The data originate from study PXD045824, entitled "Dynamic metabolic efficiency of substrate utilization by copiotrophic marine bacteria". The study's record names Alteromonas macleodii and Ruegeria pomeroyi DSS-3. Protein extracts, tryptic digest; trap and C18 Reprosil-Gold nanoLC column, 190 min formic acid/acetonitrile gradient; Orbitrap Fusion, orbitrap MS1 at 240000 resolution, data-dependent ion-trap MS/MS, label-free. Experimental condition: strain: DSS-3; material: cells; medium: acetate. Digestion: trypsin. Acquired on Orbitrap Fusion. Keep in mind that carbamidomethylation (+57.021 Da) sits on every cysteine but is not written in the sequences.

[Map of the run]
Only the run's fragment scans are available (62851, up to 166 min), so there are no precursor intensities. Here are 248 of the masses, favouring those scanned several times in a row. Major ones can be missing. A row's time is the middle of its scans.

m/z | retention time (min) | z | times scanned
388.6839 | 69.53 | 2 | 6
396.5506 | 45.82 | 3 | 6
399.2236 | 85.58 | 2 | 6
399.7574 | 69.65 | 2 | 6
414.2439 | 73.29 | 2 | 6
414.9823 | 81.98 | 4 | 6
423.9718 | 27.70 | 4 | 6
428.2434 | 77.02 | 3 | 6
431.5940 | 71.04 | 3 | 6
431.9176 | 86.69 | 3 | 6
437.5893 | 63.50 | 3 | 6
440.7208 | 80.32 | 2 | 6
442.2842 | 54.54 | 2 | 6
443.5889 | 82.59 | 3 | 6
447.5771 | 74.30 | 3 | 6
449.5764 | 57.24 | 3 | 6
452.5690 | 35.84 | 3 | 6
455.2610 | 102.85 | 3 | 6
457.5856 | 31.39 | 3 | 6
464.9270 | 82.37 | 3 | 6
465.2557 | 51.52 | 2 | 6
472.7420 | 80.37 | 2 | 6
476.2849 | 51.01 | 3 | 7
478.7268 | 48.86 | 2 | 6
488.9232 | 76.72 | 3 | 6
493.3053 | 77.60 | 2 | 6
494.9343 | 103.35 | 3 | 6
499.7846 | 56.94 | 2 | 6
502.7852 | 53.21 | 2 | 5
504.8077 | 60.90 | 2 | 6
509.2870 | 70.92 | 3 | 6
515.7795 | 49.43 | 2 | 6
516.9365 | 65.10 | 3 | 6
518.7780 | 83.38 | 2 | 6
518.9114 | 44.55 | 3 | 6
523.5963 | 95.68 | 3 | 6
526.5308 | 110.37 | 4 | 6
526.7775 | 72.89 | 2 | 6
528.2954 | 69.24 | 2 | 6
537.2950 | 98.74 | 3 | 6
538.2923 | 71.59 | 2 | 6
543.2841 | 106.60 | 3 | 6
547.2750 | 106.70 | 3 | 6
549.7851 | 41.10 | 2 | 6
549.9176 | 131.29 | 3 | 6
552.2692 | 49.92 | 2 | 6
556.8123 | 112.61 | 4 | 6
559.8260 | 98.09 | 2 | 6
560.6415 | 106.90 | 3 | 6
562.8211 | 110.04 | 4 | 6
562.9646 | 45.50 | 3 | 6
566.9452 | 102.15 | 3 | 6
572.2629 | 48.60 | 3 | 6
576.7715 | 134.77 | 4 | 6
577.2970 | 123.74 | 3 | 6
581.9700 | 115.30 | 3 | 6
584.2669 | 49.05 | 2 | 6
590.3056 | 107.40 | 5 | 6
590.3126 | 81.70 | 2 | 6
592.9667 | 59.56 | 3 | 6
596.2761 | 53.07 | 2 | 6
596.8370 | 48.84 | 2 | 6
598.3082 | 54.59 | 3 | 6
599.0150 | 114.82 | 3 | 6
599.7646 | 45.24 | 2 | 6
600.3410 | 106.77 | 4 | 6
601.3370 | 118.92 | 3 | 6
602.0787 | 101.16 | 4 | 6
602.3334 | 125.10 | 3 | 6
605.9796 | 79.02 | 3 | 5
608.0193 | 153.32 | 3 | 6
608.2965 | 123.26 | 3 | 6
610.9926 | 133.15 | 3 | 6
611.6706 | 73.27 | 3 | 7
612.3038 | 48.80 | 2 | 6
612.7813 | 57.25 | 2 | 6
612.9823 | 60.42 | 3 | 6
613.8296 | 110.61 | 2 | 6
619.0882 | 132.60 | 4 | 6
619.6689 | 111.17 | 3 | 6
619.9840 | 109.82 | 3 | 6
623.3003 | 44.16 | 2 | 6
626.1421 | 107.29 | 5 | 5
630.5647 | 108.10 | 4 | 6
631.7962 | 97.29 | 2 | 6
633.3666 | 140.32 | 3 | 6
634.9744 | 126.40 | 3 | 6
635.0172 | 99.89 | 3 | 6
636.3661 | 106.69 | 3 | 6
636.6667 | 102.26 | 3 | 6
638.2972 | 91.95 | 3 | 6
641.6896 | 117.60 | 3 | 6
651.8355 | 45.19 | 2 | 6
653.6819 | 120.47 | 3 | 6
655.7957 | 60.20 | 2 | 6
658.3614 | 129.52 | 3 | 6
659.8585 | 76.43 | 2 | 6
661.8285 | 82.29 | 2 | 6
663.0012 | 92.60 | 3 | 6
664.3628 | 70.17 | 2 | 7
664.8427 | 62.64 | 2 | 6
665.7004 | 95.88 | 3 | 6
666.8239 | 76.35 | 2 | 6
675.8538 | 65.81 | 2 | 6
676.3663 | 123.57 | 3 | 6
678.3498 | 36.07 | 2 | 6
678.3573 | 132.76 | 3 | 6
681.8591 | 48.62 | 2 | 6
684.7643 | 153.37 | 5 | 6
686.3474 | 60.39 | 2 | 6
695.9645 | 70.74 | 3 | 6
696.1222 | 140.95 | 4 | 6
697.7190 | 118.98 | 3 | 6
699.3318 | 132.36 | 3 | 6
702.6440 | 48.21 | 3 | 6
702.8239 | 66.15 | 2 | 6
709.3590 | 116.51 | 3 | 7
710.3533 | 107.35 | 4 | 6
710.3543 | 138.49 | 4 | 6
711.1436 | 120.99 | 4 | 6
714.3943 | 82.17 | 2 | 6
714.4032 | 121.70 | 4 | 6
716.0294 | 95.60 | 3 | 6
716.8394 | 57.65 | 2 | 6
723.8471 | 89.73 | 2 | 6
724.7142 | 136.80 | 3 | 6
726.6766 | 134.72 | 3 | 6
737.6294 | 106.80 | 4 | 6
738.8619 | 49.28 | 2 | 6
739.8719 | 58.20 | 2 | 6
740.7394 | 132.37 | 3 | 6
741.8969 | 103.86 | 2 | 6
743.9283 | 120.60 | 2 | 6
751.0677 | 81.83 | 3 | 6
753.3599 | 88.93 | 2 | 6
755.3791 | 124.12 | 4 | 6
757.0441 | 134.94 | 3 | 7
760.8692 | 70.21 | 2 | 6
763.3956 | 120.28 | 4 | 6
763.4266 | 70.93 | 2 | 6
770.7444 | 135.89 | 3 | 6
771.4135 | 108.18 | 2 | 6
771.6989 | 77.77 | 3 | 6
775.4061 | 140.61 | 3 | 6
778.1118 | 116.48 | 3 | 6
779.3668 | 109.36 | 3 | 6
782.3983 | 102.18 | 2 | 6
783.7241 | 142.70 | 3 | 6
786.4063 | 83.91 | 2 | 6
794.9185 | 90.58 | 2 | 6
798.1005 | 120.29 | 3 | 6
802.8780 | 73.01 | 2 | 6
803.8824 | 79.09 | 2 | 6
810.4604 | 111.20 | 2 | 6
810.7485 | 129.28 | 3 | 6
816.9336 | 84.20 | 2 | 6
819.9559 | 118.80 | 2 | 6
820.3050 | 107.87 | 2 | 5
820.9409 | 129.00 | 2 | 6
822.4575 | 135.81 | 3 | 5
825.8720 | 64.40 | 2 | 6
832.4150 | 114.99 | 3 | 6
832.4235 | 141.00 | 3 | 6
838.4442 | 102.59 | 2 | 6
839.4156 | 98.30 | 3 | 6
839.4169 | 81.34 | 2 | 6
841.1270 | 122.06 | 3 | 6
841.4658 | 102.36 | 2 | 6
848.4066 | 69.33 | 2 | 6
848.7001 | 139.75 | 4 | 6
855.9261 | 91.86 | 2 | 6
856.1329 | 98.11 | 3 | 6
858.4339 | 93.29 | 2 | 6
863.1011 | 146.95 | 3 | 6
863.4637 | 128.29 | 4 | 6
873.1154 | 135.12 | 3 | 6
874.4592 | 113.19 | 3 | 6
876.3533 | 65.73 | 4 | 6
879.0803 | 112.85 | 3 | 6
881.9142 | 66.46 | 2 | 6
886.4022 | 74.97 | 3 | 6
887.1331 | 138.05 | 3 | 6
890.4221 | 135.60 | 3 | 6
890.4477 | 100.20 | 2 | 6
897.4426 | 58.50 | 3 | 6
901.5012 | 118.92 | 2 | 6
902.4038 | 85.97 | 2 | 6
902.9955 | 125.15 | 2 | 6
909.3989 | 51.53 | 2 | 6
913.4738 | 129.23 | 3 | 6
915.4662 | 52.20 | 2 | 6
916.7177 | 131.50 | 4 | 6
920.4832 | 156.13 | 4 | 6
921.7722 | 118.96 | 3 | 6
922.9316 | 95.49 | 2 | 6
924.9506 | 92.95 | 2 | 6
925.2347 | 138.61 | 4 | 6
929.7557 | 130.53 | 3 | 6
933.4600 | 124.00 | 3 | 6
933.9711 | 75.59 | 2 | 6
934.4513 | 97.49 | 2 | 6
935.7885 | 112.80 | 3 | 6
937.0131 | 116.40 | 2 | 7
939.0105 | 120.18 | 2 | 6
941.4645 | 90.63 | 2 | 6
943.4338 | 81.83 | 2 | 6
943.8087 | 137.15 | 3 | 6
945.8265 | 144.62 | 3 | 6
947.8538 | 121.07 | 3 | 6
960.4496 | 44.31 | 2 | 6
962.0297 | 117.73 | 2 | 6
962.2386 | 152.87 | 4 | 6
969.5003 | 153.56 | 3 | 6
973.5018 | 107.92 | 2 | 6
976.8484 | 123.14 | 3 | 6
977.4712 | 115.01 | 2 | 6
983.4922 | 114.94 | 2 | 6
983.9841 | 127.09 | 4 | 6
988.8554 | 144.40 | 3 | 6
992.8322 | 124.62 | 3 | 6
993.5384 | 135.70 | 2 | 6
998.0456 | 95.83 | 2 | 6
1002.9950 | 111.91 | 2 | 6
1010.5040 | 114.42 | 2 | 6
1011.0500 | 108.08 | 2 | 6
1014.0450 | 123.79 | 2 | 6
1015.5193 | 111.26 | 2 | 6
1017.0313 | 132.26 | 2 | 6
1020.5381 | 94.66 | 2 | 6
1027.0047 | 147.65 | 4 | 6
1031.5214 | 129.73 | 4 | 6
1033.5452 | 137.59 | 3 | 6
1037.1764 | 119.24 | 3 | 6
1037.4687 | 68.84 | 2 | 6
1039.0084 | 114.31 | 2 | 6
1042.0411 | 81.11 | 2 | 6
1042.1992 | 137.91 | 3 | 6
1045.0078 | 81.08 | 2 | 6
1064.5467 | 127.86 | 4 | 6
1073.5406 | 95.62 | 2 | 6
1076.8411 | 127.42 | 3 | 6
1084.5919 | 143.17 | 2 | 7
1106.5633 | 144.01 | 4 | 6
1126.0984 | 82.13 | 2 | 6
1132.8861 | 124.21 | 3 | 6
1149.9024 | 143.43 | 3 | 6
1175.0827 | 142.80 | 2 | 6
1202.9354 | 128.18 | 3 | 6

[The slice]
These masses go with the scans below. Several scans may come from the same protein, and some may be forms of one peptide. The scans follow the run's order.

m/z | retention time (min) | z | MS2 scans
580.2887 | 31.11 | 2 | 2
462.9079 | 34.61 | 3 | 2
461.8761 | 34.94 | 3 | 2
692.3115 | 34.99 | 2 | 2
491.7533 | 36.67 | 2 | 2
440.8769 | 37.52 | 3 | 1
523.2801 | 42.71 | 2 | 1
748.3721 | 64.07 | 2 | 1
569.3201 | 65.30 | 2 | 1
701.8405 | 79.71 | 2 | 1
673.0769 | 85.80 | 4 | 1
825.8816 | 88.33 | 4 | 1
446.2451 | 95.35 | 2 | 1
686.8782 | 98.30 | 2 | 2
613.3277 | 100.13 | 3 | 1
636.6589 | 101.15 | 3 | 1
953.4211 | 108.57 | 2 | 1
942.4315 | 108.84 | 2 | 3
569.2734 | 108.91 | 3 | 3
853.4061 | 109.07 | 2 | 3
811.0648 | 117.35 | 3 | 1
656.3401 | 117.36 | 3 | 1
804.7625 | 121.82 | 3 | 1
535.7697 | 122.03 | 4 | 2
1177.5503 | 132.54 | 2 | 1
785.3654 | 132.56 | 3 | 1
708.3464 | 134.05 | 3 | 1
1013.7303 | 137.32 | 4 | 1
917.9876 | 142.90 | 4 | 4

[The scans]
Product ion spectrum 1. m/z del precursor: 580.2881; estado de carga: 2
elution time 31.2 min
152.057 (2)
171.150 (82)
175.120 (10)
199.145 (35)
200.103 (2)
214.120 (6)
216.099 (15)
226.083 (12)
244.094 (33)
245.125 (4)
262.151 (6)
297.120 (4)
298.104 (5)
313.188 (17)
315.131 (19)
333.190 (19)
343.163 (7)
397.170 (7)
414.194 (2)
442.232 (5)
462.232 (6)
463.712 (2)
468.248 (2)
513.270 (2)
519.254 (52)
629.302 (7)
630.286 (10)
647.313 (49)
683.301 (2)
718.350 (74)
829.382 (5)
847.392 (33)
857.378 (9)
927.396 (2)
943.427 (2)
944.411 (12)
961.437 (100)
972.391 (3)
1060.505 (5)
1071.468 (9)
First choice: VVNEAQGEASR
How sure: 0.99
Source protein: Protein HflK (SPO1329, Q5LTT3)
Fragment assignments:
  171.150 a2
  175.120 y1
  199.145 b2
  200.103 int. AQ
  214.120 int. VN
  216.099 int. NE-CO
  226.083 int. NE-H2O
  244.094 int. NE
  245.125 y2-NH3
  262.151 y2
  297.120 int. NEA-H2O
  313.188 b3
  315.131 int. NEA
  333.190 y3
  343.163 int. VNE
  442.232 b4
  462.232 y4
  513.270 b5
  519.254 y5
  629.302 y6-H2O
  630.286 y6-NH3
  647.313 y6
  718.350 y7
  829.382 y8-H2O
  847.392 y8
  943.427 y9-H2O
  944.411 y9-NH3
  961.437 y9
  1060.505 y10

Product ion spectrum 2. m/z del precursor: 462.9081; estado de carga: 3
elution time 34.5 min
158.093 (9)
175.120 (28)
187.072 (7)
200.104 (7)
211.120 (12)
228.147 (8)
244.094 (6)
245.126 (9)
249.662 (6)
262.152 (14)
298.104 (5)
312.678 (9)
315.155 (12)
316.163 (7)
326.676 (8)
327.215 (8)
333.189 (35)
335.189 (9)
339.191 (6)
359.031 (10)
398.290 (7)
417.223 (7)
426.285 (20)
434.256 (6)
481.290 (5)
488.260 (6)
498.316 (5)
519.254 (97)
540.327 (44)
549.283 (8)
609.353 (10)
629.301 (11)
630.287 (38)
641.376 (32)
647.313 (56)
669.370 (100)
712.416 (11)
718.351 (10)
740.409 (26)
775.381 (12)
Relative to scan 1, the neutral mass is about 227.14 Da heavier. Recurring here: scan 1's y1, y2, y3, y5, y6 and y7. Shifted by that mass: scan 1's b2 to 426.285 (b4 here), b3 to 540.327 (b5 here), b4 to 669.370 (b6 here), b5 to 740.409 (b7 here).
First choice: ARVVNEAQGEASR
How sure: 0.99
Source protein: Protein HflK (SPO1329, Q5LTT3)
Fragment assignments:
  158.093 y1-NH3
  175.120 y1
  187.072 int. GE
  200.104 int. AQ
  211.120 b2-NH3
  228.147 b2
  244.094 int. NE
  245.126 y2-NH3
  262.152 y2
  315.155 y6-H2O++
  316.163 y3-NH3
  326.676 b6-NH3++
  327.215 b3
  333.189 y3
  335.189 b6++
  398.290 a4
  426.285 b4
  519.254 y5
  540.327 b5
  629.301 y6-H2O
  630.287 y6-NH3
  641.376 a6
  647.313 y6
  669.370 b6
  712.416 a7
  718.351 y7
  740.409 b7

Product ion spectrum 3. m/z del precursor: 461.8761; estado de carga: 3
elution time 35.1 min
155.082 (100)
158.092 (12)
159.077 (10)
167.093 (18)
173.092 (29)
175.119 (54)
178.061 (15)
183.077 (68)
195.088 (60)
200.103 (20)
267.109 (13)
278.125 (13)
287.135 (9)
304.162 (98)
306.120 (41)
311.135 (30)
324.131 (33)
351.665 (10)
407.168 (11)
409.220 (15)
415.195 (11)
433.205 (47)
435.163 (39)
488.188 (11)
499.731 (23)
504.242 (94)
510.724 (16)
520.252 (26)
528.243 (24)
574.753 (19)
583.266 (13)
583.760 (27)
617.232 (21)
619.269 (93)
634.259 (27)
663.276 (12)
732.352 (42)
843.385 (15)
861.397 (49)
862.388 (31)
First choice: EAQGHEIDAEER
How sure: 0.99
Source protein: Type II secretory pathway, component PulF (SPO3336, Q5LN76)
Fragment assignments:
  158.092 y1-NH3
  167.093 int. GH-CO
  173.092 a2
  175.119 y1
  183.077 b2-H2O
  195.088 int. GH
  200.103 int. AQ
  267.109 int. HE
  287.135 y2-NH3
  304.162 y2
  306.120 int. GHE-H2O
  311.135 b3-H2O
  324.131 int. GHE
  415.195 y3-H2O
  433.205 y3
  499.731 y8++
  504.242 y4
  528.243 y9++
  583.266 y10-H2O++
  583.760 y10-NH3++
  619.269 y5
  634.259 b6-H2O
  732.352 y6
  843.385 y7-H2O
  861.397 y7

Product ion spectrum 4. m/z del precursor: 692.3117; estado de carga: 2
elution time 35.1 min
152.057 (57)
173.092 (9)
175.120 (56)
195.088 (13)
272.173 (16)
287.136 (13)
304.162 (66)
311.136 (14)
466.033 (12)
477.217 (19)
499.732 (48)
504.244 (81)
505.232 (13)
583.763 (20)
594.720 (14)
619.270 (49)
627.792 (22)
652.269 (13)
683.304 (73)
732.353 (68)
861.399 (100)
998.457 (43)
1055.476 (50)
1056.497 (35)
The same neutral mass as scan 3, at another charge and at about the same time. The peaks in common include that scan's y1, y2, y4, y5, y6, y7 and y8++.
First choice: EAQGHEIDAEER
How sure: 0.99
Source protein: Type II secretory pathway, component PulF (SPO3336, Q5LN76)
Fragment assignments:
  173.092 a2
  175.120 y1
  195.088 int. GH
  287.136 y2-NH3
  304.162 y2
  311.136 b3-H2O
  499.732 y8++
  504.244 y4
  583.763 y10-NH3++
  619.270 y5
  627.792 y11++
  652.269 b6
  683.304 p-H2O++
  732.353 y6
  861.399 y7
  998.457 y8
  1055.476 y9

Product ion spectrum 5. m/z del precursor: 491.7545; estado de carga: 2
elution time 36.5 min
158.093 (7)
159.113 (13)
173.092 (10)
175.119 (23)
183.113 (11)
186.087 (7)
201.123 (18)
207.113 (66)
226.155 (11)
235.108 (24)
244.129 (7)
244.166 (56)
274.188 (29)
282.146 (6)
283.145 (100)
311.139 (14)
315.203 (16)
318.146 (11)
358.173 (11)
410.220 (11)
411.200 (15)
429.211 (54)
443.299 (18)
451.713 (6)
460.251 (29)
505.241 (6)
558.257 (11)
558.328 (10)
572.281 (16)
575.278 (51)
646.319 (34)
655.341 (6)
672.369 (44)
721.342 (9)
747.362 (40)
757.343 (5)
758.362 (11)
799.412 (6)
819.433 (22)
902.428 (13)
First choice: YFNDKAPK
How sure: 0.99
Source protein: NDP-polyphosphate phosphotransferase 3 (SPO1727, Q5LSN8)
Fragment assignments:
  226.155 y2-H2O
  244.166 y2
  283.145 a2
  311.139 b2
  315.203 y3
  358.173 int. NDK
  410.220 y7++
  429.211 int. NDKA
  443.299 y4
  505.241 int. FNDK
  558.328 y5
  655.341 y6-NH3
  672.369 y6
  721.342 b6-H2O
  819.433 y7

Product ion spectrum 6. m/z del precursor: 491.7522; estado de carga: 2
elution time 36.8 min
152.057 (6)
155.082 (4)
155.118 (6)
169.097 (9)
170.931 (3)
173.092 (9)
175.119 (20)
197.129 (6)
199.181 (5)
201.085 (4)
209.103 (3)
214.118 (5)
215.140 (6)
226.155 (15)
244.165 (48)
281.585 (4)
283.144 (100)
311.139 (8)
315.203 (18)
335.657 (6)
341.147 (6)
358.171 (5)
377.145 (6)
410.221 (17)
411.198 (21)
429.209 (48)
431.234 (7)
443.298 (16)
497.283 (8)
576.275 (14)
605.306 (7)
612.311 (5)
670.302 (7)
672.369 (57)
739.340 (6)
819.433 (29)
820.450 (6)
The same precursor as scan 5 and at about the same time. The peaks in common include scan 5's b2, y2, y3, y4, y6, y7 and y7++.
First choice: YFNDKAPK
How sure: 0.99
Source protein: NDP-polyphosphate phosphotransferase 3 (SPO1727, Q5LSN8)
Fragment assignments:
  169.097 int. AP
  226.155 y2-H2O
  244.165 y2
  283.144 a2
  311.139 b2
  315.203 y3
  358.171 int. NDK
  377.145 int. FND
  410.221 y7++
  429.209 int. NDKA
  443.298 y4
  672.369 y6
  739.340 b6
  819.433 y7

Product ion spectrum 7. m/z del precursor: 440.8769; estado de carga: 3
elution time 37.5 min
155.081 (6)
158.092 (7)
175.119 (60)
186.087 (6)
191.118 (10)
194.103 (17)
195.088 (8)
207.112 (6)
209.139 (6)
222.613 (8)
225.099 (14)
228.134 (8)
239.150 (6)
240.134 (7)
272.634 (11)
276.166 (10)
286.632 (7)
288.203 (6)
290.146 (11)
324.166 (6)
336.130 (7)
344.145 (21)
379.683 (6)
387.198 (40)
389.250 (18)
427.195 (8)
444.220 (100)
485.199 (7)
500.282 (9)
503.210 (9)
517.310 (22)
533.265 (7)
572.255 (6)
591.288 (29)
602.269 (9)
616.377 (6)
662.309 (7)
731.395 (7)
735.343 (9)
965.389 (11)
First choice: VQKDDGSFGPDR
How sure: 0.99
Source protein: Lipoprotein, putative (SPO3883, Q5LLN9)
Fragment assignments:
  155.081 int. GP
  158.092 y1-NH3
  175.119 y1
  194.103 y3++
  222.613 y4++
  228.134 b2
  290.146 y2
  387.198 y3
  427.195 y4-NH3
  444.220 y4
  591.288 y5
  602.269 y11-H2O++
  735.343 y7
  965.389 y9

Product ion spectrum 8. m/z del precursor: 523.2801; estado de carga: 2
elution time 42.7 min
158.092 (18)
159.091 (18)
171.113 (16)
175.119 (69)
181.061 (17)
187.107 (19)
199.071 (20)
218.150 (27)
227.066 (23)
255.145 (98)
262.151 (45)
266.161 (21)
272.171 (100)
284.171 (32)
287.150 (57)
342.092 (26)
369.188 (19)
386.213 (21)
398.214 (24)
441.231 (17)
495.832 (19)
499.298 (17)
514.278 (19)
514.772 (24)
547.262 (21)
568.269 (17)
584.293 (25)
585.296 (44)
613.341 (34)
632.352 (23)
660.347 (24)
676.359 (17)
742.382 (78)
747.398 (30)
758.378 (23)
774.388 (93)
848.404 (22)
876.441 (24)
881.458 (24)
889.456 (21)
First choice: FRENLNPR
How sure: 0.99
Source protein: NDP-polyphosphate phosphotransferase 3 (SPO1727, Q5LSN8)
Fragment assignments:
  158.092 y1-NH3
  175.119 y1
  255.145 y2-NH3
  272.171 y2
  287.150 b2-NH3
  369.188 y3-NH3
  386.213 y3
  441.231 y7-NH3++
  499.298 y4
  514.278 p-H2O++
  514.772 p-NH3++
  547.262 b4
  613.341 y5
  632.352 a5
  660.347 b5
  742.382 y6
  774.388 b6
  881.458 y7-NH3

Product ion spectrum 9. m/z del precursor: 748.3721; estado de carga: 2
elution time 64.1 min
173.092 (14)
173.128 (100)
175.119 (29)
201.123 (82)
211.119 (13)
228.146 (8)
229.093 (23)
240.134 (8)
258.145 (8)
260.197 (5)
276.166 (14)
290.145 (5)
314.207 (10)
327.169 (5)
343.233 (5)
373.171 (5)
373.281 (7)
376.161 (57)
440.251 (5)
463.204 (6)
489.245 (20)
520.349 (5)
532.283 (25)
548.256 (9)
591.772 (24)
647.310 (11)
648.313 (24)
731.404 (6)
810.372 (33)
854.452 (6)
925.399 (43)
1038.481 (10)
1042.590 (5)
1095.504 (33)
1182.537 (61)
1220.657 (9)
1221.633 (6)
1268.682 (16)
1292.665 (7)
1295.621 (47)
First choice: TVLSGIDYDNKDR
How sure: 0.99
Source protein: NDP-polyphosphate phosphotransferase 3 (SPO1727, Q5LSN8)
Fragment assignments:
  173.128 a2
  175.119 y1
  201.123 b2
  240.134 int. LSG-H2O
  258.145 int. LSG
  290.145 y2
  314.207 b3
  373.171 int. SGID
  440.251 b5-H2O
  463.204 y7++
  532.283 y4
  548.256 y9++
  591.772 y10++
  647.310 y5
  648.313 y11++
  810.372 y6
  925.399 y7
  1038.481 y8
  1095.504 y9
  1182.537 y10
  1295.621 y11

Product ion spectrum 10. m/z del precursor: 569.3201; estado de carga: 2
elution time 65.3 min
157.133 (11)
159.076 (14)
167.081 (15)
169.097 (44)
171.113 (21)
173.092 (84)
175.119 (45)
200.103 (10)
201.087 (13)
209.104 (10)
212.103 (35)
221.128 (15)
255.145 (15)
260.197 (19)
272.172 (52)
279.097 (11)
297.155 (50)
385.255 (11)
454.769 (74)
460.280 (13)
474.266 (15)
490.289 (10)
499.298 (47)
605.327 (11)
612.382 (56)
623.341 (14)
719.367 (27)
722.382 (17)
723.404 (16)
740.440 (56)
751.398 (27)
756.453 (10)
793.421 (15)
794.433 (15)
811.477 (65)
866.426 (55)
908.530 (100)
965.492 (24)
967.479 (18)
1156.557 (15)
First choice: ASAPAQINIPR
How sure: 0.90
Not ruled out: ASAPAQLNIPR, 0.10
These differ only by I and L, which have the same mass.
Source protein: Sulfoacetaldehyde acetyltransferase (xsc, Q5LMK2)
Fragment assignments, assuming the first:
  159.076 b2
  169.097 int. AP
  175.119 y1
  200.103 int. AQ
  212.103 b3-H2O
  255.145 y2-NH3
  272.172 y2
  297.155 int. PAQ
  385.255 y3
  454.769 y8++
  490.289 y9++
  499.298 y4
  612.382 y5
  740.440 y6
  811.477 y7
  908.530 y8

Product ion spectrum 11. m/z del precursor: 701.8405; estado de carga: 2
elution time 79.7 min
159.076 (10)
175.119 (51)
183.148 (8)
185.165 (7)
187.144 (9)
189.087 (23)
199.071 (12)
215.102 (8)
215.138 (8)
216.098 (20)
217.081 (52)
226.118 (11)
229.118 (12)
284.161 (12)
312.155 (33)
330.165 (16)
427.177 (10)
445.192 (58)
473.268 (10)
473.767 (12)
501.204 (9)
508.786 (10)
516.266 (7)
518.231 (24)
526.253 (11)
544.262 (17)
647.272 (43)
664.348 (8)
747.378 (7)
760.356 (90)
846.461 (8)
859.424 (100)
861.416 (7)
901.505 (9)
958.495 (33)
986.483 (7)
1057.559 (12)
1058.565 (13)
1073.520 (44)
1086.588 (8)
First choice: DTLDVVIENNDR
How sure: 0.99
Source protein: Lipoprotein, putative (SPO3883, Q5LLN9)
Fragment assignments:
  175.119 y1
  187.144 int. TL-CO
  189.087 a2
  199.071 b2-H2O
  215.102 int. DV
  215.138 int. TL
  217.081 b2
  229.118 int. LD
  312.155 b3-H2O
  330.165 b3
  427.177 b4-H2O
  445.192 b4
  501.204 y4-NH3
  516.266 a5
  518.231 y4
  526.253 b5-H2O
  544.262 b5
  647.272 y5
  760.356 y6
  859.424 y7
  958.495 y8
  1073.520 y9

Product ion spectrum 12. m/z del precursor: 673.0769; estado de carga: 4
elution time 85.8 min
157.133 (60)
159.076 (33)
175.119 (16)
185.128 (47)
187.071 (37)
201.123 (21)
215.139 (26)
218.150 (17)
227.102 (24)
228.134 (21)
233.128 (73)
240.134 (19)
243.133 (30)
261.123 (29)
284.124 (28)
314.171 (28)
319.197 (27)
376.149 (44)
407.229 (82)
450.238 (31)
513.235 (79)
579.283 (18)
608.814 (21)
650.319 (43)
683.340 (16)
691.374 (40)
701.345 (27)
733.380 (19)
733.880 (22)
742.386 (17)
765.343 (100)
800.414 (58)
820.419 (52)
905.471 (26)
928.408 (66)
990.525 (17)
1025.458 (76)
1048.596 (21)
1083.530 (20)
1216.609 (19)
First choice: AIEKADKDDILSTTYPYDAEMTAK
How sure: 0.90
Source protein: NDP-polyphosphate phosphotransferase 3 (SPO1727, Q5LSN8)
Fragment assignments:
  157.133 a2
  185.128 b2
  201.123 y2-NH3
  215.139 int. IE-CO
  218.150 y2
  233.128 int. YP-CO
  243.133 int. IE
  261.123 int. YP
  314.171 b3
  319.197 y3
  376.149 int. PYD
  450.238 y4
  513.235 y9++
  579.283 y5
  650.319 y6
  742.386 b14-H2O++
  765.343 y7
  928.408 y8
  1025.458 y9
Probably co-isolated: DAASDKLVPEGIEGQVPYK (3+), giving b2 187.071, y3 407.229, y6 691.374, b7 701.345, b8 800.414, y7 820.419, y9 990.525, b11 1083.530

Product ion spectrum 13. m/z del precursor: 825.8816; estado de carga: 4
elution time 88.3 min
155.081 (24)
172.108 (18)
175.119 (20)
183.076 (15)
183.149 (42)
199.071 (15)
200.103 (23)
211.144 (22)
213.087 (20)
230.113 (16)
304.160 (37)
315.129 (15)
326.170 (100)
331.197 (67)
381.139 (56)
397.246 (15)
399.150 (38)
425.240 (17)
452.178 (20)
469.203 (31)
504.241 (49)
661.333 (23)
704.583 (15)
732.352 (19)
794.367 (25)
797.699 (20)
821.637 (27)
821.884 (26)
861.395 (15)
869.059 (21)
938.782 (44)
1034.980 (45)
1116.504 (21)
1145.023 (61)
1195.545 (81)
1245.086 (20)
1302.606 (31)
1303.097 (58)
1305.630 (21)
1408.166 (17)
Compared with scan 4, this peptide measures about 1916.89 Da heavier. The peaks in common include scan 4's y1, y2, y4, y6 and y7.
First choice: QADTAPLDVTGYGTLEEREAQGHEIDAEER
How sure: 0.90
Source protein: Type II secretory pathway, component PulF (SPO3336, Q5LN76)
Fragment assignments:
  172.108 a2
  175.119 y1
  183.076 b2-NH3
  183.149 int. PL-CO
  200.103 b2
  211.144 int. PL
  304.160 y2
  315.129 b3
  326.170 int. PLD
  399.150 b4-NH3
  425.240 int. PLDV
  469.203 b5-H2O
  504.241 y4
  732.352 y6
  794.367 b8-H2O
  821.637 p-NH3++++
  821.884 p-NH3++++ isotope
  861.395 y7
  938.782 y25+++
  1034.980 y18++
  1116.504 y19++
  1145.023 y20++
  1195.545 y21++
  1245.086 y22++
  1302.606 y23++
  1303.097 y23++ isotope

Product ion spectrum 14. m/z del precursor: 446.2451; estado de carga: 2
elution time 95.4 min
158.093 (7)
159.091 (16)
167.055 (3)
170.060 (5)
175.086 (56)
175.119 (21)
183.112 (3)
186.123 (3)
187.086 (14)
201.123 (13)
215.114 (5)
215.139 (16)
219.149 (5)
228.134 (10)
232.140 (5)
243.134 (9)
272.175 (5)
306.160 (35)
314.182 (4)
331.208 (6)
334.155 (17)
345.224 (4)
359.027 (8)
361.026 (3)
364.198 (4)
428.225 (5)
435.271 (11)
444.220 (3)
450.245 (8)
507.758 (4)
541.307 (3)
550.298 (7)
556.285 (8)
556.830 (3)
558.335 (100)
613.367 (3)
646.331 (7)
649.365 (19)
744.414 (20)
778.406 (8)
First choice: FWLNVGR
How sure: 0.99
Source protein: NDP-polyphosphate phosphotransferase 3 (SPO1727, Q5LSN8)
Fragment assignments:
  158.093 y1-NH3
  159.091 imm(W)
  175.119 y1
  215.114 y2-NH3
  228.134 int. LN
  232.140 y2
  306.160 a2
  314.182 y3-NH3
  331.208 y3
  334.155 b2
  364.198 y6-NH3++
  428.225 y4-NH3
  541.307 y5-NH3
  558.335 y5
  744.414 y6

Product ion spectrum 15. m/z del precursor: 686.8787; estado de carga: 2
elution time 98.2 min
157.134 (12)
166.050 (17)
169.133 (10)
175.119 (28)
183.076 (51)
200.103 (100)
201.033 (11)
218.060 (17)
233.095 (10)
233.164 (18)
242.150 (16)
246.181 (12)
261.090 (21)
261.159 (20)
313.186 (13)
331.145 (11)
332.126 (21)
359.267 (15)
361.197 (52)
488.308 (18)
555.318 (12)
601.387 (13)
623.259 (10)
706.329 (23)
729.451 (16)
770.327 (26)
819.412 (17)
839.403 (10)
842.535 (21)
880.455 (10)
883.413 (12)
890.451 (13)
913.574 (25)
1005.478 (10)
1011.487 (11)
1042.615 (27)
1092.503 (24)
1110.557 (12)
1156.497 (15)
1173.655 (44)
First choice: AQMEALQIELVK
How sure: 0.99
Source protein: NDP-polyphosphate phosphotransferase 3 (SPO1727, Q5LSN8)
Fragment assignments:
  183.076 b2-NH3
  200.103 b2
  233.095 int. ME-CO
  242.150 int. LQ
  246.181 y2
  261.090 int. ME
  313.186 int. ALQ
  331.145 b3
  332.126 int. MEA
  359.267 y3
  488.308 y4
  601.387 y5
  729.451 y6
  842.535 y7
  913.574 y8
  1042.615 y9
  1110.557 b10-NH3
  1173.655 y10

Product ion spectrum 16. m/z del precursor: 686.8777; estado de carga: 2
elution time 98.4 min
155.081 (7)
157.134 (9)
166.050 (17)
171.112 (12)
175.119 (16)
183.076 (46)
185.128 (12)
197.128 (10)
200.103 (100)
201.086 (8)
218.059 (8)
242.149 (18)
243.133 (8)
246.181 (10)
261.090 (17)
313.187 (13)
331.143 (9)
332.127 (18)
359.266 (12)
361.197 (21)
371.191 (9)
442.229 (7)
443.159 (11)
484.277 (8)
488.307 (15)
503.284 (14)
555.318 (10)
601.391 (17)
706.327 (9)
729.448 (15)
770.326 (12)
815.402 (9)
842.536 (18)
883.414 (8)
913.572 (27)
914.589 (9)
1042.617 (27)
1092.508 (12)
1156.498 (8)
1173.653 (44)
Same precursor as scan 15 and at about the same time. The peaks in common include that scan's y3, y4, y5, y6, y7, y8, y9 and y10.
First choice: AQMEALQIELVK
How sure: 0.99
Source protein: NDP-polyphosphate phosphotransferase 3 (SPO1727, Q5LSN8)
Fragment assignments:
  157.134 int. AL-CO
  183.076 b2-NH3
  185.128 int. AL
  200.103 b2
  201.086 int. EA
  242.149 int. LQ
  243.133 int. IE
  246.181 y2
  261.090 int. ME
  313.187 int. ALQ
  331.143 b3
  332.127 int. MEA
  359.266 y3
  371.191 int. QIE
  442.229 int. EALQ
  443.159 b4-NH3
  484.277 int. LQIE
  488.307 y4
  601.391 y5
  729.448 y6
  842.536 y7
  913.572 y8
  1042.617 y9
  1173.653 y10

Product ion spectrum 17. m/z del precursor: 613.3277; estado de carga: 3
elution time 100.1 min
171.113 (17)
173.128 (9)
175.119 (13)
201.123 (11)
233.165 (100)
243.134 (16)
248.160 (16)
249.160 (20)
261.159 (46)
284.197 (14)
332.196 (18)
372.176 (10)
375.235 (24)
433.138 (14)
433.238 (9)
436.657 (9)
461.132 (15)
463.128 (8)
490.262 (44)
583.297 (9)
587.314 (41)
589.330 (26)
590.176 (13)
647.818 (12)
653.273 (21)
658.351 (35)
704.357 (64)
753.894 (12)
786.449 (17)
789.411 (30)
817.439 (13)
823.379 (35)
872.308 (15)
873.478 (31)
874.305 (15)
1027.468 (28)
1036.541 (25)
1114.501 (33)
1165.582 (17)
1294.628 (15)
First choice: FLAVLEEYSKAPDVTR
How sure: 0.99
Source protein: Protein HflK (SPO1329, Q5LTT3)
Fragment assignments:
  171.113 int. AV
  175.119 y1
  233.165 a2
  243.134 int. LE
  261.159 b2
  284.197 int. LAV
  332.196 b3
  372.176 int. LEE
  375.235 y3
  490.262 y4
  583.297 y10++
  587.314 y5
  647.818 y11++
  658.351 y6
  704.357 y12++
  753.894 y13++
  786.449 y7
  789.411 y14++
  873.478 y8
  1036.541 y9
  1165.582 y10
  1294.628 y11
Probably co-isolated: ISGFGLMEMSR (2+), giving b2 201.123, y5 653.273, y7 823.379, y9 1027.468, y10 1114.501

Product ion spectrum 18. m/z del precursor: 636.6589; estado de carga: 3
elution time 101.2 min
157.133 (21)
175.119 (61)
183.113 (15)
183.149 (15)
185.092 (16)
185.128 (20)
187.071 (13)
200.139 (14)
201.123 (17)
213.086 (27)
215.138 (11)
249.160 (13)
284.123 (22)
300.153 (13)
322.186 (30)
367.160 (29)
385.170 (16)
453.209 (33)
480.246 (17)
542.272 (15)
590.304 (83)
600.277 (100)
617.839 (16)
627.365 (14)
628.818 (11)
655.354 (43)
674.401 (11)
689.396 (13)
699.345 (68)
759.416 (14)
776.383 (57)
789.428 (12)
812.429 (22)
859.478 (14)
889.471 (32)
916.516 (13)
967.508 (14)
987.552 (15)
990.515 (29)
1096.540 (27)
First choice: YIQHLPSAGELVFYDR
How sure: 0.99
Source protein: NDP-polyphosphate phosphotransferase 3 (SPO1727, Q5LSN8)
Fragment assignments:
  175.119 y1
  249.160 a2
  300.153 int. GEL
  453.209 y3
  542.272 b4
  600.277 y4
  627.365 a5
  655.354 b5
  699.345 y5
  812.429 y6
  967.508 b9
  1096.540 b10

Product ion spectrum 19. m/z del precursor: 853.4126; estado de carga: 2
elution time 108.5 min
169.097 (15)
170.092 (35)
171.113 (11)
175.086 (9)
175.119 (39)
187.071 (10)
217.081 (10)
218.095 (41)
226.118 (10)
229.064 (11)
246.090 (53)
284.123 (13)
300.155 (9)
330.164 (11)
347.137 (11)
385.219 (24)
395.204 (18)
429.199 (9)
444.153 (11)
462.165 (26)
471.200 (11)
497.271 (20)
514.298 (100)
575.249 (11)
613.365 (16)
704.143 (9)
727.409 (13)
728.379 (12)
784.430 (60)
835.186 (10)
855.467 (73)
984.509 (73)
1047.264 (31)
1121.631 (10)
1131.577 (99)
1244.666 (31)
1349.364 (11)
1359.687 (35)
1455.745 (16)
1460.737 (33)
First choice: NMTDLFEAGNVPLER
How sure: 0.99
Source protein: Lipoprotein, putative (SPO3883, Q5LLN9)
Fragment assignments:
  175.119 y1
  217.081 int. TD
  218.095 a2
  229.064 b2-NH3
  246.090 b2
  330.164 int. TDL
  347.137 b3
  444.153 b4-H2O
  462.165 b4
  497.271 y4-NH3
  514.298 y4
  575.249 b5
  613.365 y5
  727.409 y6
  784.430 y7
  855.467 y8
  984.509 y9
  1131.577 y10
  1244.666 y11
  1359.687 y12
  1460.737 y13

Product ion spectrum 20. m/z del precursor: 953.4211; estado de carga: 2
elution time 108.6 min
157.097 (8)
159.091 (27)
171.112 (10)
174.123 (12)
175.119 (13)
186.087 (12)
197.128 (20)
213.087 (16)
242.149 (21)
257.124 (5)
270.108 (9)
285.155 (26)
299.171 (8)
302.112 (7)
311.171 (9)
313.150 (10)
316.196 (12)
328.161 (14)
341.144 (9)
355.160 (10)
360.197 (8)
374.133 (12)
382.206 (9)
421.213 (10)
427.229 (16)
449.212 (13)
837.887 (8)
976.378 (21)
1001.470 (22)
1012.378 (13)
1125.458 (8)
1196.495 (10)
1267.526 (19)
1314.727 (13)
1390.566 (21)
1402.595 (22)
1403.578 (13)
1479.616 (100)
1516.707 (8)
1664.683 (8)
First choice: AAVGQPDAAICGGPDIWDA plus a sodium ion in place of a proton (+21.982 Da), site not determined
How sure: 0.40
Source protein: NDP-polyphosphate phosphotransferase 3 (SPO1727, Q5LSN8), if the peptide is right
Fragment assignments:
  157.097 int. VG
  159.091 imm(W)
  171.112 int. AV
  186.087 int. GQ
  213.087 int. PD
  242.149 b3
  285.155 int. VGQ
  299.171 b4
  302.112 int. WD
  341.144 int. QPD
  355.160 int. PDAA
  382.206 int. VGQP
  427.229 b5
  1012.378 y9
  1125.458 y10
  1196.495 y11
  1267.526 y12
  1402.595 b15
  1479.616 y14
  1664.683 y16

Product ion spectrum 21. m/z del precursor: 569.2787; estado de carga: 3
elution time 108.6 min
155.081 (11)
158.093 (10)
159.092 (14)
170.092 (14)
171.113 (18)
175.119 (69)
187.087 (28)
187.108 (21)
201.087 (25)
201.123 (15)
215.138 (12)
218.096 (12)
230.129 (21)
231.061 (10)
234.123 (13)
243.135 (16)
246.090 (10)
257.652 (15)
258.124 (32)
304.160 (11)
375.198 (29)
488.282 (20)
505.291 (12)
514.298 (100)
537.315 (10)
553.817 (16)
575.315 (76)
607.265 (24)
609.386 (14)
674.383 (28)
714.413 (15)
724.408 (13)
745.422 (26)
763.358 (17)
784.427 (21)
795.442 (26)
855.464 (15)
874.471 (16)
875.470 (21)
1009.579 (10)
Same neutral mass as scan 19, at another charge and at about the same time. The peaks in common include scan 19's b2, y1, y4, y7 and y8.
First choice: NMTDLFEAGNVPLER
How sure: 0.90
Source protein: Lipoprotein, putative (SPO3883, Q5LLN9)
Fragment assignments:
  158.093 y1-NH3
  175.119 y1
  218.096 a2
  246.090 b2
  257.652 y4++
  304.160 y2
  514.298 y4
  784.427 y7
  855.464 y8

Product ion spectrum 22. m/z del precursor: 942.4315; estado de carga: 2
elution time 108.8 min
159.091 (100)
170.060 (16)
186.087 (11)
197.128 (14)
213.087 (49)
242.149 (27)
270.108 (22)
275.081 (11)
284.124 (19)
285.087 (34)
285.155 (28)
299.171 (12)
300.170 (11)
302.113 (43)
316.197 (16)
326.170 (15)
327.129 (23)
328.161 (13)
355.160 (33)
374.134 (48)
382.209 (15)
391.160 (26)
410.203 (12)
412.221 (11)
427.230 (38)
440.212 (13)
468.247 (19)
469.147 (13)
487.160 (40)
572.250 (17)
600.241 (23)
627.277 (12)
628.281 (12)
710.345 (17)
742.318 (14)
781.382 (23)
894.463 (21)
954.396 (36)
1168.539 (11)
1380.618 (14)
First choice: AAVGQPDAAICGGPDIWDA
How sure: 0.99
Source protein: NDP-polyphosphate phosphotransferase 3 (SPO1727, Q5LSN8)
Fragment assignments:
  159.091 imm(W)
  242.149 b3
  270.108 int. GPD
  275.081 int. CGG
  284.124 int. PDA
  285.155 int. VGQ
  299.171 b4
  326.170 int. PDI
  327.129 int. GGPD
  355.160 int. PDAA
  382.209 int. VGQP
  391.160 y3
  410.203 b5-NH3
  427.230 b5
  468.247 int. PDAAI
  627.277 int. PDIWD
  710.345 b8
  781.382 b9
  894.463 b10
  1168.539 b13
  1380.618 b15

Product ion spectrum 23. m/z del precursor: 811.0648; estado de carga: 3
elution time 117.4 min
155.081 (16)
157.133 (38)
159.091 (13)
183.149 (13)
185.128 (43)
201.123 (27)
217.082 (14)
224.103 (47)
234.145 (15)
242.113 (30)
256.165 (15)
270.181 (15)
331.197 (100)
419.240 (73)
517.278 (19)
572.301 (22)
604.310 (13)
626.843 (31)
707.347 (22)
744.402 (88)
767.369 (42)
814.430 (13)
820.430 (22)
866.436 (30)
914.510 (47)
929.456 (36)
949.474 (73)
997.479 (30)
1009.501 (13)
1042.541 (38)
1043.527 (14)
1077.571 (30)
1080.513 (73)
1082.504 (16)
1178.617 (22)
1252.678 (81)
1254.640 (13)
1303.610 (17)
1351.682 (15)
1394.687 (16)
First choice: AAQLAHDIEMPGSLMVYSWPSK
How sure: 0.98
Source protein: Lipoprotein, putative (SPO3883, Q5LLN9)
Fragment assignments:
  159.091 imm(W)
  224.103 int. PGS-H2O
  234.145 y2
  242.113 int. PGS
  331.197 y3
  517.278 y4
  604.310 y5
  707.347 b7
  767.369 y6
  820.430 b8
  866.436 y7
  949.474 b9
  997.479 y8
  1080.513 b10
  1303.610 b13-H2O
  1351.682 y12

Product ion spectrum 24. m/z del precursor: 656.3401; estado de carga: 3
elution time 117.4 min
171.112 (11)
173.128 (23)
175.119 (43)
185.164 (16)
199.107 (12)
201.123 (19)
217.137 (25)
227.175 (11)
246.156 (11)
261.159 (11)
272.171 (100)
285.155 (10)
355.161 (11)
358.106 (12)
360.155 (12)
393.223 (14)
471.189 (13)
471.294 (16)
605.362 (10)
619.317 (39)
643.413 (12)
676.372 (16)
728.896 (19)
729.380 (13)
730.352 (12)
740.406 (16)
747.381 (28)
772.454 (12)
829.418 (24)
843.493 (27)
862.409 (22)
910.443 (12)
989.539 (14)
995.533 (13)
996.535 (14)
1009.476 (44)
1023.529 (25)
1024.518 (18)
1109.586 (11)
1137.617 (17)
First choice: QFILAGQTVFDQPEAFR
How sure: 0.90
Source protein: Lipoprotein, putative (SPO3883, Q5LLN9)
Fragment assignments:
  175.119 y1
  355.161 int. QPE
  393.223 y3
  619.317 y5
  729.380 y6-H2O
  730.352 y6-NH3
  740.406 b7-H2O
  747.381 y6
  862.409 y7
  1009.476 y8

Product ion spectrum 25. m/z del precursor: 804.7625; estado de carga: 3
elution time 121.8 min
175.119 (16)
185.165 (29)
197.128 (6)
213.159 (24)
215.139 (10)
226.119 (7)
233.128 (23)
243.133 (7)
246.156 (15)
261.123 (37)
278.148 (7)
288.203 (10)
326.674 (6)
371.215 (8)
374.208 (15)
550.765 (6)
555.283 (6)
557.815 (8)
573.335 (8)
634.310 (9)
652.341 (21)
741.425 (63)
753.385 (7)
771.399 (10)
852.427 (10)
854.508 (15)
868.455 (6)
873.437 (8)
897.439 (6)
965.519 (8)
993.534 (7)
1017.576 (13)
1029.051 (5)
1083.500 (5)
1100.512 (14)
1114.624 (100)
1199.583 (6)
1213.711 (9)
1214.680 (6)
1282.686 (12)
First choice: VILDSDGAGSQGVVPYLPLNELR
How sure: 0.45
Not ruled out: VILDGEGSGSQGVVPYLPLNELR, 0.40
The fragments do not clearly separate these candidates.
Fragment assignments, assuming the first:
  175.119 y1
  185.165 a2
  197.128 int. VP
  213.159 b2
  215.139 int. EL-CO
  233.128 int. PY-CO
  243.133 int. EL
  261.123 int. PY
  288.203 y2
  371.215 y6++
  374.208 int. PYL
  557.815 y9++
  741.425 y6
  854.508 y7
  897.439 b10-H2O
  1017.576 y8
  1083.500 b12-NH3
  1100.512 b12
  1114.624 y9
  1199.583 b13

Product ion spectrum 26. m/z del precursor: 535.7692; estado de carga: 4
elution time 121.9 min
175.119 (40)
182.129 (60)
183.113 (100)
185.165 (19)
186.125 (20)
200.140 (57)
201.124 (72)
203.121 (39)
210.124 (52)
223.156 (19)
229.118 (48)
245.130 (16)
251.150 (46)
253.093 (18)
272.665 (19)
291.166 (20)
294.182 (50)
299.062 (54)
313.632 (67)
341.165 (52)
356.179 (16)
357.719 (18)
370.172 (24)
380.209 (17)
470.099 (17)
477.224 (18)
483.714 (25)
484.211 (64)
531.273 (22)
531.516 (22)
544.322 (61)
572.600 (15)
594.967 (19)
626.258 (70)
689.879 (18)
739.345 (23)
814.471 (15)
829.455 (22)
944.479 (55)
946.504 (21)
First choice: QVMPFEHDLVDDGIHLFK
How sure: 0.90
Source protein: NDP-polyphosphate phosphotransferase 3 (SPO1727, Q5LSN8)
Fragment assignments:
  200.140 a2
  210.124 b2-H2O
  272.665 y4++
  294.182 y2
  341.165 b3-H2O
  357.719 y6++
  483.714 b8-H2O++
  531.273 p-H2O++++
  531.516 p-NH3++++
  544.322 y4
  626.258 int. PFEHD
  829.455 y7
  944.479 y8

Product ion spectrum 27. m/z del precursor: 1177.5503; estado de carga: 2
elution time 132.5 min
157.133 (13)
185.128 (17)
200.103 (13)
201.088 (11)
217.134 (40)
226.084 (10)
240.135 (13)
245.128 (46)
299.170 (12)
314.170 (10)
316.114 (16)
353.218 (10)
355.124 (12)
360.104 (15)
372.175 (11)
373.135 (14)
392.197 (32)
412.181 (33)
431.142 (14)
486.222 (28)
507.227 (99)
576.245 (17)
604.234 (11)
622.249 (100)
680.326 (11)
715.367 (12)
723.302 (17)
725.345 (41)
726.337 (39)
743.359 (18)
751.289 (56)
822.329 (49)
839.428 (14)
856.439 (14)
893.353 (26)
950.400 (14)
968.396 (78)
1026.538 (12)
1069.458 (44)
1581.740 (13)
First choice: ALEENSVIVAQMTPFFDDEAAG
How sure: 0.90
Source protein: Type II secretory pathway, component PulF (SPO3336, Q5LN76)
Fragment assignments:
  157.133 a2
  185.128 b2
  200.103 y3-H2O
  299.170 int. VAQ
  314.170 b3
  316.114 int. DEA
  355.124 int. EEN-H2O
  360.104 int. DDE
  372.175 int. LEE
  373.135 int. EEN
  392.197 int. PFF
  431.142 int. DDEA
  507.227 int. PFFD
  622.249 int. PFFDD
  725.345 b7-H2O
  726.337 b7-NH3
  743.359 b7
  751.289 int. PFFDDE
  856.439 b8
  968.396 y9
  1026.538 b10
  1069.458 y10

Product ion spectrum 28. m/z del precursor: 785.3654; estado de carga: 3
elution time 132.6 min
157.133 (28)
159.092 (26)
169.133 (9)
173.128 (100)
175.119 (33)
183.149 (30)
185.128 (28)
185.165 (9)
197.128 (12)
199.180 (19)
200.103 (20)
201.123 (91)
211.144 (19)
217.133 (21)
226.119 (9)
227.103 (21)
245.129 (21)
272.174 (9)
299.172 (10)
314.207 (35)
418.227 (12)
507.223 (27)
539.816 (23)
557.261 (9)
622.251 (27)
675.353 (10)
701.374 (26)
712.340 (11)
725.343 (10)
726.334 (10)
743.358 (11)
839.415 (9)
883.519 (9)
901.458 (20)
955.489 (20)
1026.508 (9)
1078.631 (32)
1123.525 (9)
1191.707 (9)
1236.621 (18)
First choice: ALEENSVIVAQMTPFFDDEAAG
How sure: 0.60
Source protein: Type II secretory pathway, component PulF (SPO3336, Q5LN76), if the peptide is right
Fragment assignments:
  157.133 a2
  185.128 b2
  200.103 y3-H2O
  557.261 b5
  725.343 b7-H2O
  726.334 b7-NH3
  743.358 b7
  839.415 b8-NH3

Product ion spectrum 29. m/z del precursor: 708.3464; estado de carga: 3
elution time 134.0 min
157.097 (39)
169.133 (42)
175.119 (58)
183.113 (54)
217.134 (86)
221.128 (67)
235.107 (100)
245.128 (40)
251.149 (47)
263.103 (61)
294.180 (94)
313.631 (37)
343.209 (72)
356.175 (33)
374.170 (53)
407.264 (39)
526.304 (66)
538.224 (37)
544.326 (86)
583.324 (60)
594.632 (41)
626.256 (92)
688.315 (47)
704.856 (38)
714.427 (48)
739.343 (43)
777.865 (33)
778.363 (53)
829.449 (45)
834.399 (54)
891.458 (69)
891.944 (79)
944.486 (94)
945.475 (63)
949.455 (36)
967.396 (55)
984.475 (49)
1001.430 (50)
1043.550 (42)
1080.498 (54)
Relative to scan 26, this peptide measures about 17.03 Da lighter. The peaks in common include that scan's y2, y4, y7 and y8.
First choice: (-17.03)-QVMPFEHDLVDDGIHLFK
How sure: 0.99
Source protein: NDP-polyphosphate phosphotransferase 3 (SPO1727, Q5LSN8)
Fragment assignments:
  183.113 a2
  294.180 y2
  374.170 int. PFE
  407.264 y3
  544.326 y4
  594.632 y15+++
  626.256 int. PFEHD
  704.856 y12++
  714.427 y6
  739.343 int. PFEHDL
  829.449 y7
  834.399 y14-NH3++
  891.458 y15++
  944.486 y8
  967.396 b8
  1043.550 y9
  1080.498 b9

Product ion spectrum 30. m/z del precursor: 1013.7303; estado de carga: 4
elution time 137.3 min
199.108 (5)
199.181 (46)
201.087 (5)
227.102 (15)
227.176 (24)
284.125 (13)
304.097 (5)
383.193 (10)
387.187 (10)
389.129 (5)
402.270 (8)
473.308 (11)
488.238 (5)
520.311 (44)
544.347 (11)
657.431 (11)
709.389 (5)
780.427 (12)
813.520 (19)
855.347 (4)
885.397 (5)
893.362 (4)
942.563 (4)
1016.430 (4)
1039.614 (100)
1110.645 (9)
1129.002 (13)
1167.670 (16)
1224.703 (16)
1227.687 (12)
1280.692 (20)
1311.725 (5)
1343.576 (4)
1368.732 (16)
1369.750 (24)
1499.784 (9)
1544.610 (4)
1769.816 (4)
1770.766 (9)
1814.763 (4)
First choice: NYQWGAEKRNSTLWFDDNFVGTELDEQVSYAGIAK
How sure: 0.25
Source protein: a variant or close relative of Sulfoacetaldehyde acetyltransferase (xsc, Q5LMK2), if the peptide is right
Fragment assignments:
  709.389 y7

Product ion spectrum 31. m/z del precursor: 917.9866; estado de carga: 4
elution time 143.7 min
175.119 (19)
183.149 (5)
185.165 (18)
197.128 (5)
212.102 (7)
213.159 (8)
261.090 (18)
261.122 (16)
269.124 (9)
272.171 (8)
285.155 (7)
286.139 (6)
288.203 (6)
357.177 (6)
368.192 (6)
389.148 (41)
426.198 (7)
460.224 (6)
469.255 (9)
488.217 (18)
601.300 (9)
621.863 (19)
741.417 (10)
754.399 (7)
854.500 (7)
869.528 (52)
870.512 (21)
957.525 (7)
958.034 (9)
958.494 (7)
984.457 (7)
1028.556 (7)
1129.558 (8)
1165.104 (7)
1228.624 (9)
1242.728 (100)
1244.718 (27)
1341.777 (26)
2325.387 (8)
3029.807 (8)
First choice: MEQVLGDIDKVILDGEGSGSQGVVPYLPLNELRK
How sure: 0.85
Source protein: Protein HflK (SPO1329, Q5LTT3)
Fragment assignments:
  185.165 int. VL-CO
  197.128 int. VP
  213.159 int. VL
  261.090 b2
  261.122 int. PY
  285.155 int. QGV
  286.139 int. LGD
  357.177 int. EQV
  389.148 b3
  460.224 a4
  488.217 b4
  601.300 b5
  621.863 y10++
  957.525 y18++
  958.034 y18++ isotope
  1129.558 b10
  1228.624 b11
  1242.728 y10
  1341.777 y11

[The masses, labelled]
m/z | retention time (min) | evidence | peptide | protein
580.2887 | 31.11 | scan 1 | VVNEAQGEASR | Protein HflK (Q5LTT3)
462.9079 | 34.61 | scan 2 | ARVVNEAQGEASR | Protein HflK (Q5LTT3)
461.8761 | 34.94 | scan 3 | EAQGHEIDAEER | Type II secretory pathway, component PulF (Q5LN76)
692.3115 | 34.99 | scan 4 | EAQGHEIDAEER | Type II secretory pathway, component PulF (Q5LN76)
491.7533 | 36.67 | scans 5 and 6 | YFNDKAPK | SPO1727
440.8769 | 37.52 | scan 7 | VQKDDGSFGPDR | Lipoprotein, putative (Q5LLN9)
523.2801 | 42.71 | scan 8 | FRENLNPR | SPO1727
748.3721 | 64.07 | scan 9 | TVLSGIDYDNKDR | SPO1727
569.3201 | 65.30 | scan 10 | ASAPAQINIPR | xsc
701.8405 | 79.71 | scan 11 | DTLDVVIENNDR | Lipoprotein, putative (Q5LLN9)
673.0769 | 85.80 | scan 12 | AIEKADKDDILSTTYPYDAEMTAK | SPO1727
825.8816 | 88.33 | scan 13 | QADTAPLDVTGYGTLEEREAQGHEIDAEER | Type II secretory pathway, component PulF (Q5LN76)
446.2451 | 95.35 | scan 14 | FWLNVGR | SPO1727
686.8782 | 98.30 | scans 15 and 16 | AQMEALQIELVK | SPO1727
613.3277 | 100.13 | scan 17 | FLAVLEEYSKAPDVTR | Protein HflK (Q5LTT3)
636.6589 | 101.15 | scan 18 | YIQHLPSAGELVFYDR | SPO1727
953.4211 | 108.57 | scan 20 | AAVGQPDAAICGGPDIWDA and a sodium ion in place of a proton (+21.982 Da), position not fixed by the fragments (only a guess) | SPO1727, if the peptide is right
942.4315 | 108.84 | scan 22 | AAVGQPDAAICGGPDIWDA | SPO1727
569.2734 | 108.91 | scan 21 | NMTDLFEAGNVPLER | Lipoprotein, putative (Q5LLN9)
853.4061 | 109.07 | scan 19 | NMTDLFEAGNVPLER | Lipoprotein, putative (Q5LLN9)
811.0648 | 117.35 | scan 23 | AAQLAHDIEMPGSLMVYSWPSK | Lipoprotein, putative (Q5LLN9)
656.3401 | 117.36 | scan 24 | QFILAGQTVFDQPEAFR | Lipoprotein, putative (Q5LLN9)
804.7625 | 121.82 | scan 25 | VILDSDGAGSQGVVPYLPLNELR (only a guess) | -
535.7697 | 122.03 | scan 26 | QVMPFEHDLVDDGIHLFK | SPO1727
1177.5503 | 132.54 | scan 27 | ALEENSVIVAQMTPFFDDEAAG | Type II secretory pathway, component PulF (Q5LN76)
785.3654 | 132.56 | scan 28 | ALEENSVIVAQMTPFFDDEAAG (uncertain) | Type II secretory pathway, component PulF (Q5LN76), if the peptide is right
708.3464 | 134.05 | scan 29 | (-17.03)-QVMPFEHDLVDDGIHLFK | SPO1727
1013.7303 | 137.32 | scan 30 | NYQWGAEKRNSTLWFDDNFVGTELDEQVSYAGIAK (only a guess) | a variant or close relative of xsc, if the peptide is right
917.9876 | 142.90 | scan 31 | MEQVLGDIDKVILDGEGSGSQGVVPYLPLNELRK | Protein HflK (Q5LTT3)

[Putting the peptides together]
- Scans 1, 2, 17 and 31: 4 peptides of Protein HflK (SPO1329, Q5LTT3). These scans cover residues 307-335 and 343-376 of its 383 residues.
- Scans 3, 4, 13 and 27: 3 peptides of Type II secretory pathway, component PulF (SPO3336, Q5LN76). These scans cover residues 57-86 and 92-113 of its 113 residues. Scan 28 may belong here too.
- Scans 5, 6, 8, 9, 12, 14, 15, 16, 18, 22, 26 and 29: 9 peptides of NDP-polyphosphate phosphotransferase 3 (SPO1727, Q5LSN8). These scans cover residues 24-31, 36-59, 63-74, 105-112, 135-150, 176-200 and 270-301 of its 301 residues. Scan 20 may belong here too.
- Scans 7, 11, 19, 21, 23 and 24: 5 peptides of Lipoprotein, putative (SPO3883, Q5LLN9). These scans cover residues 45-56, 90-106, 141-162, 331-345 and 356-367 of its 367 residues.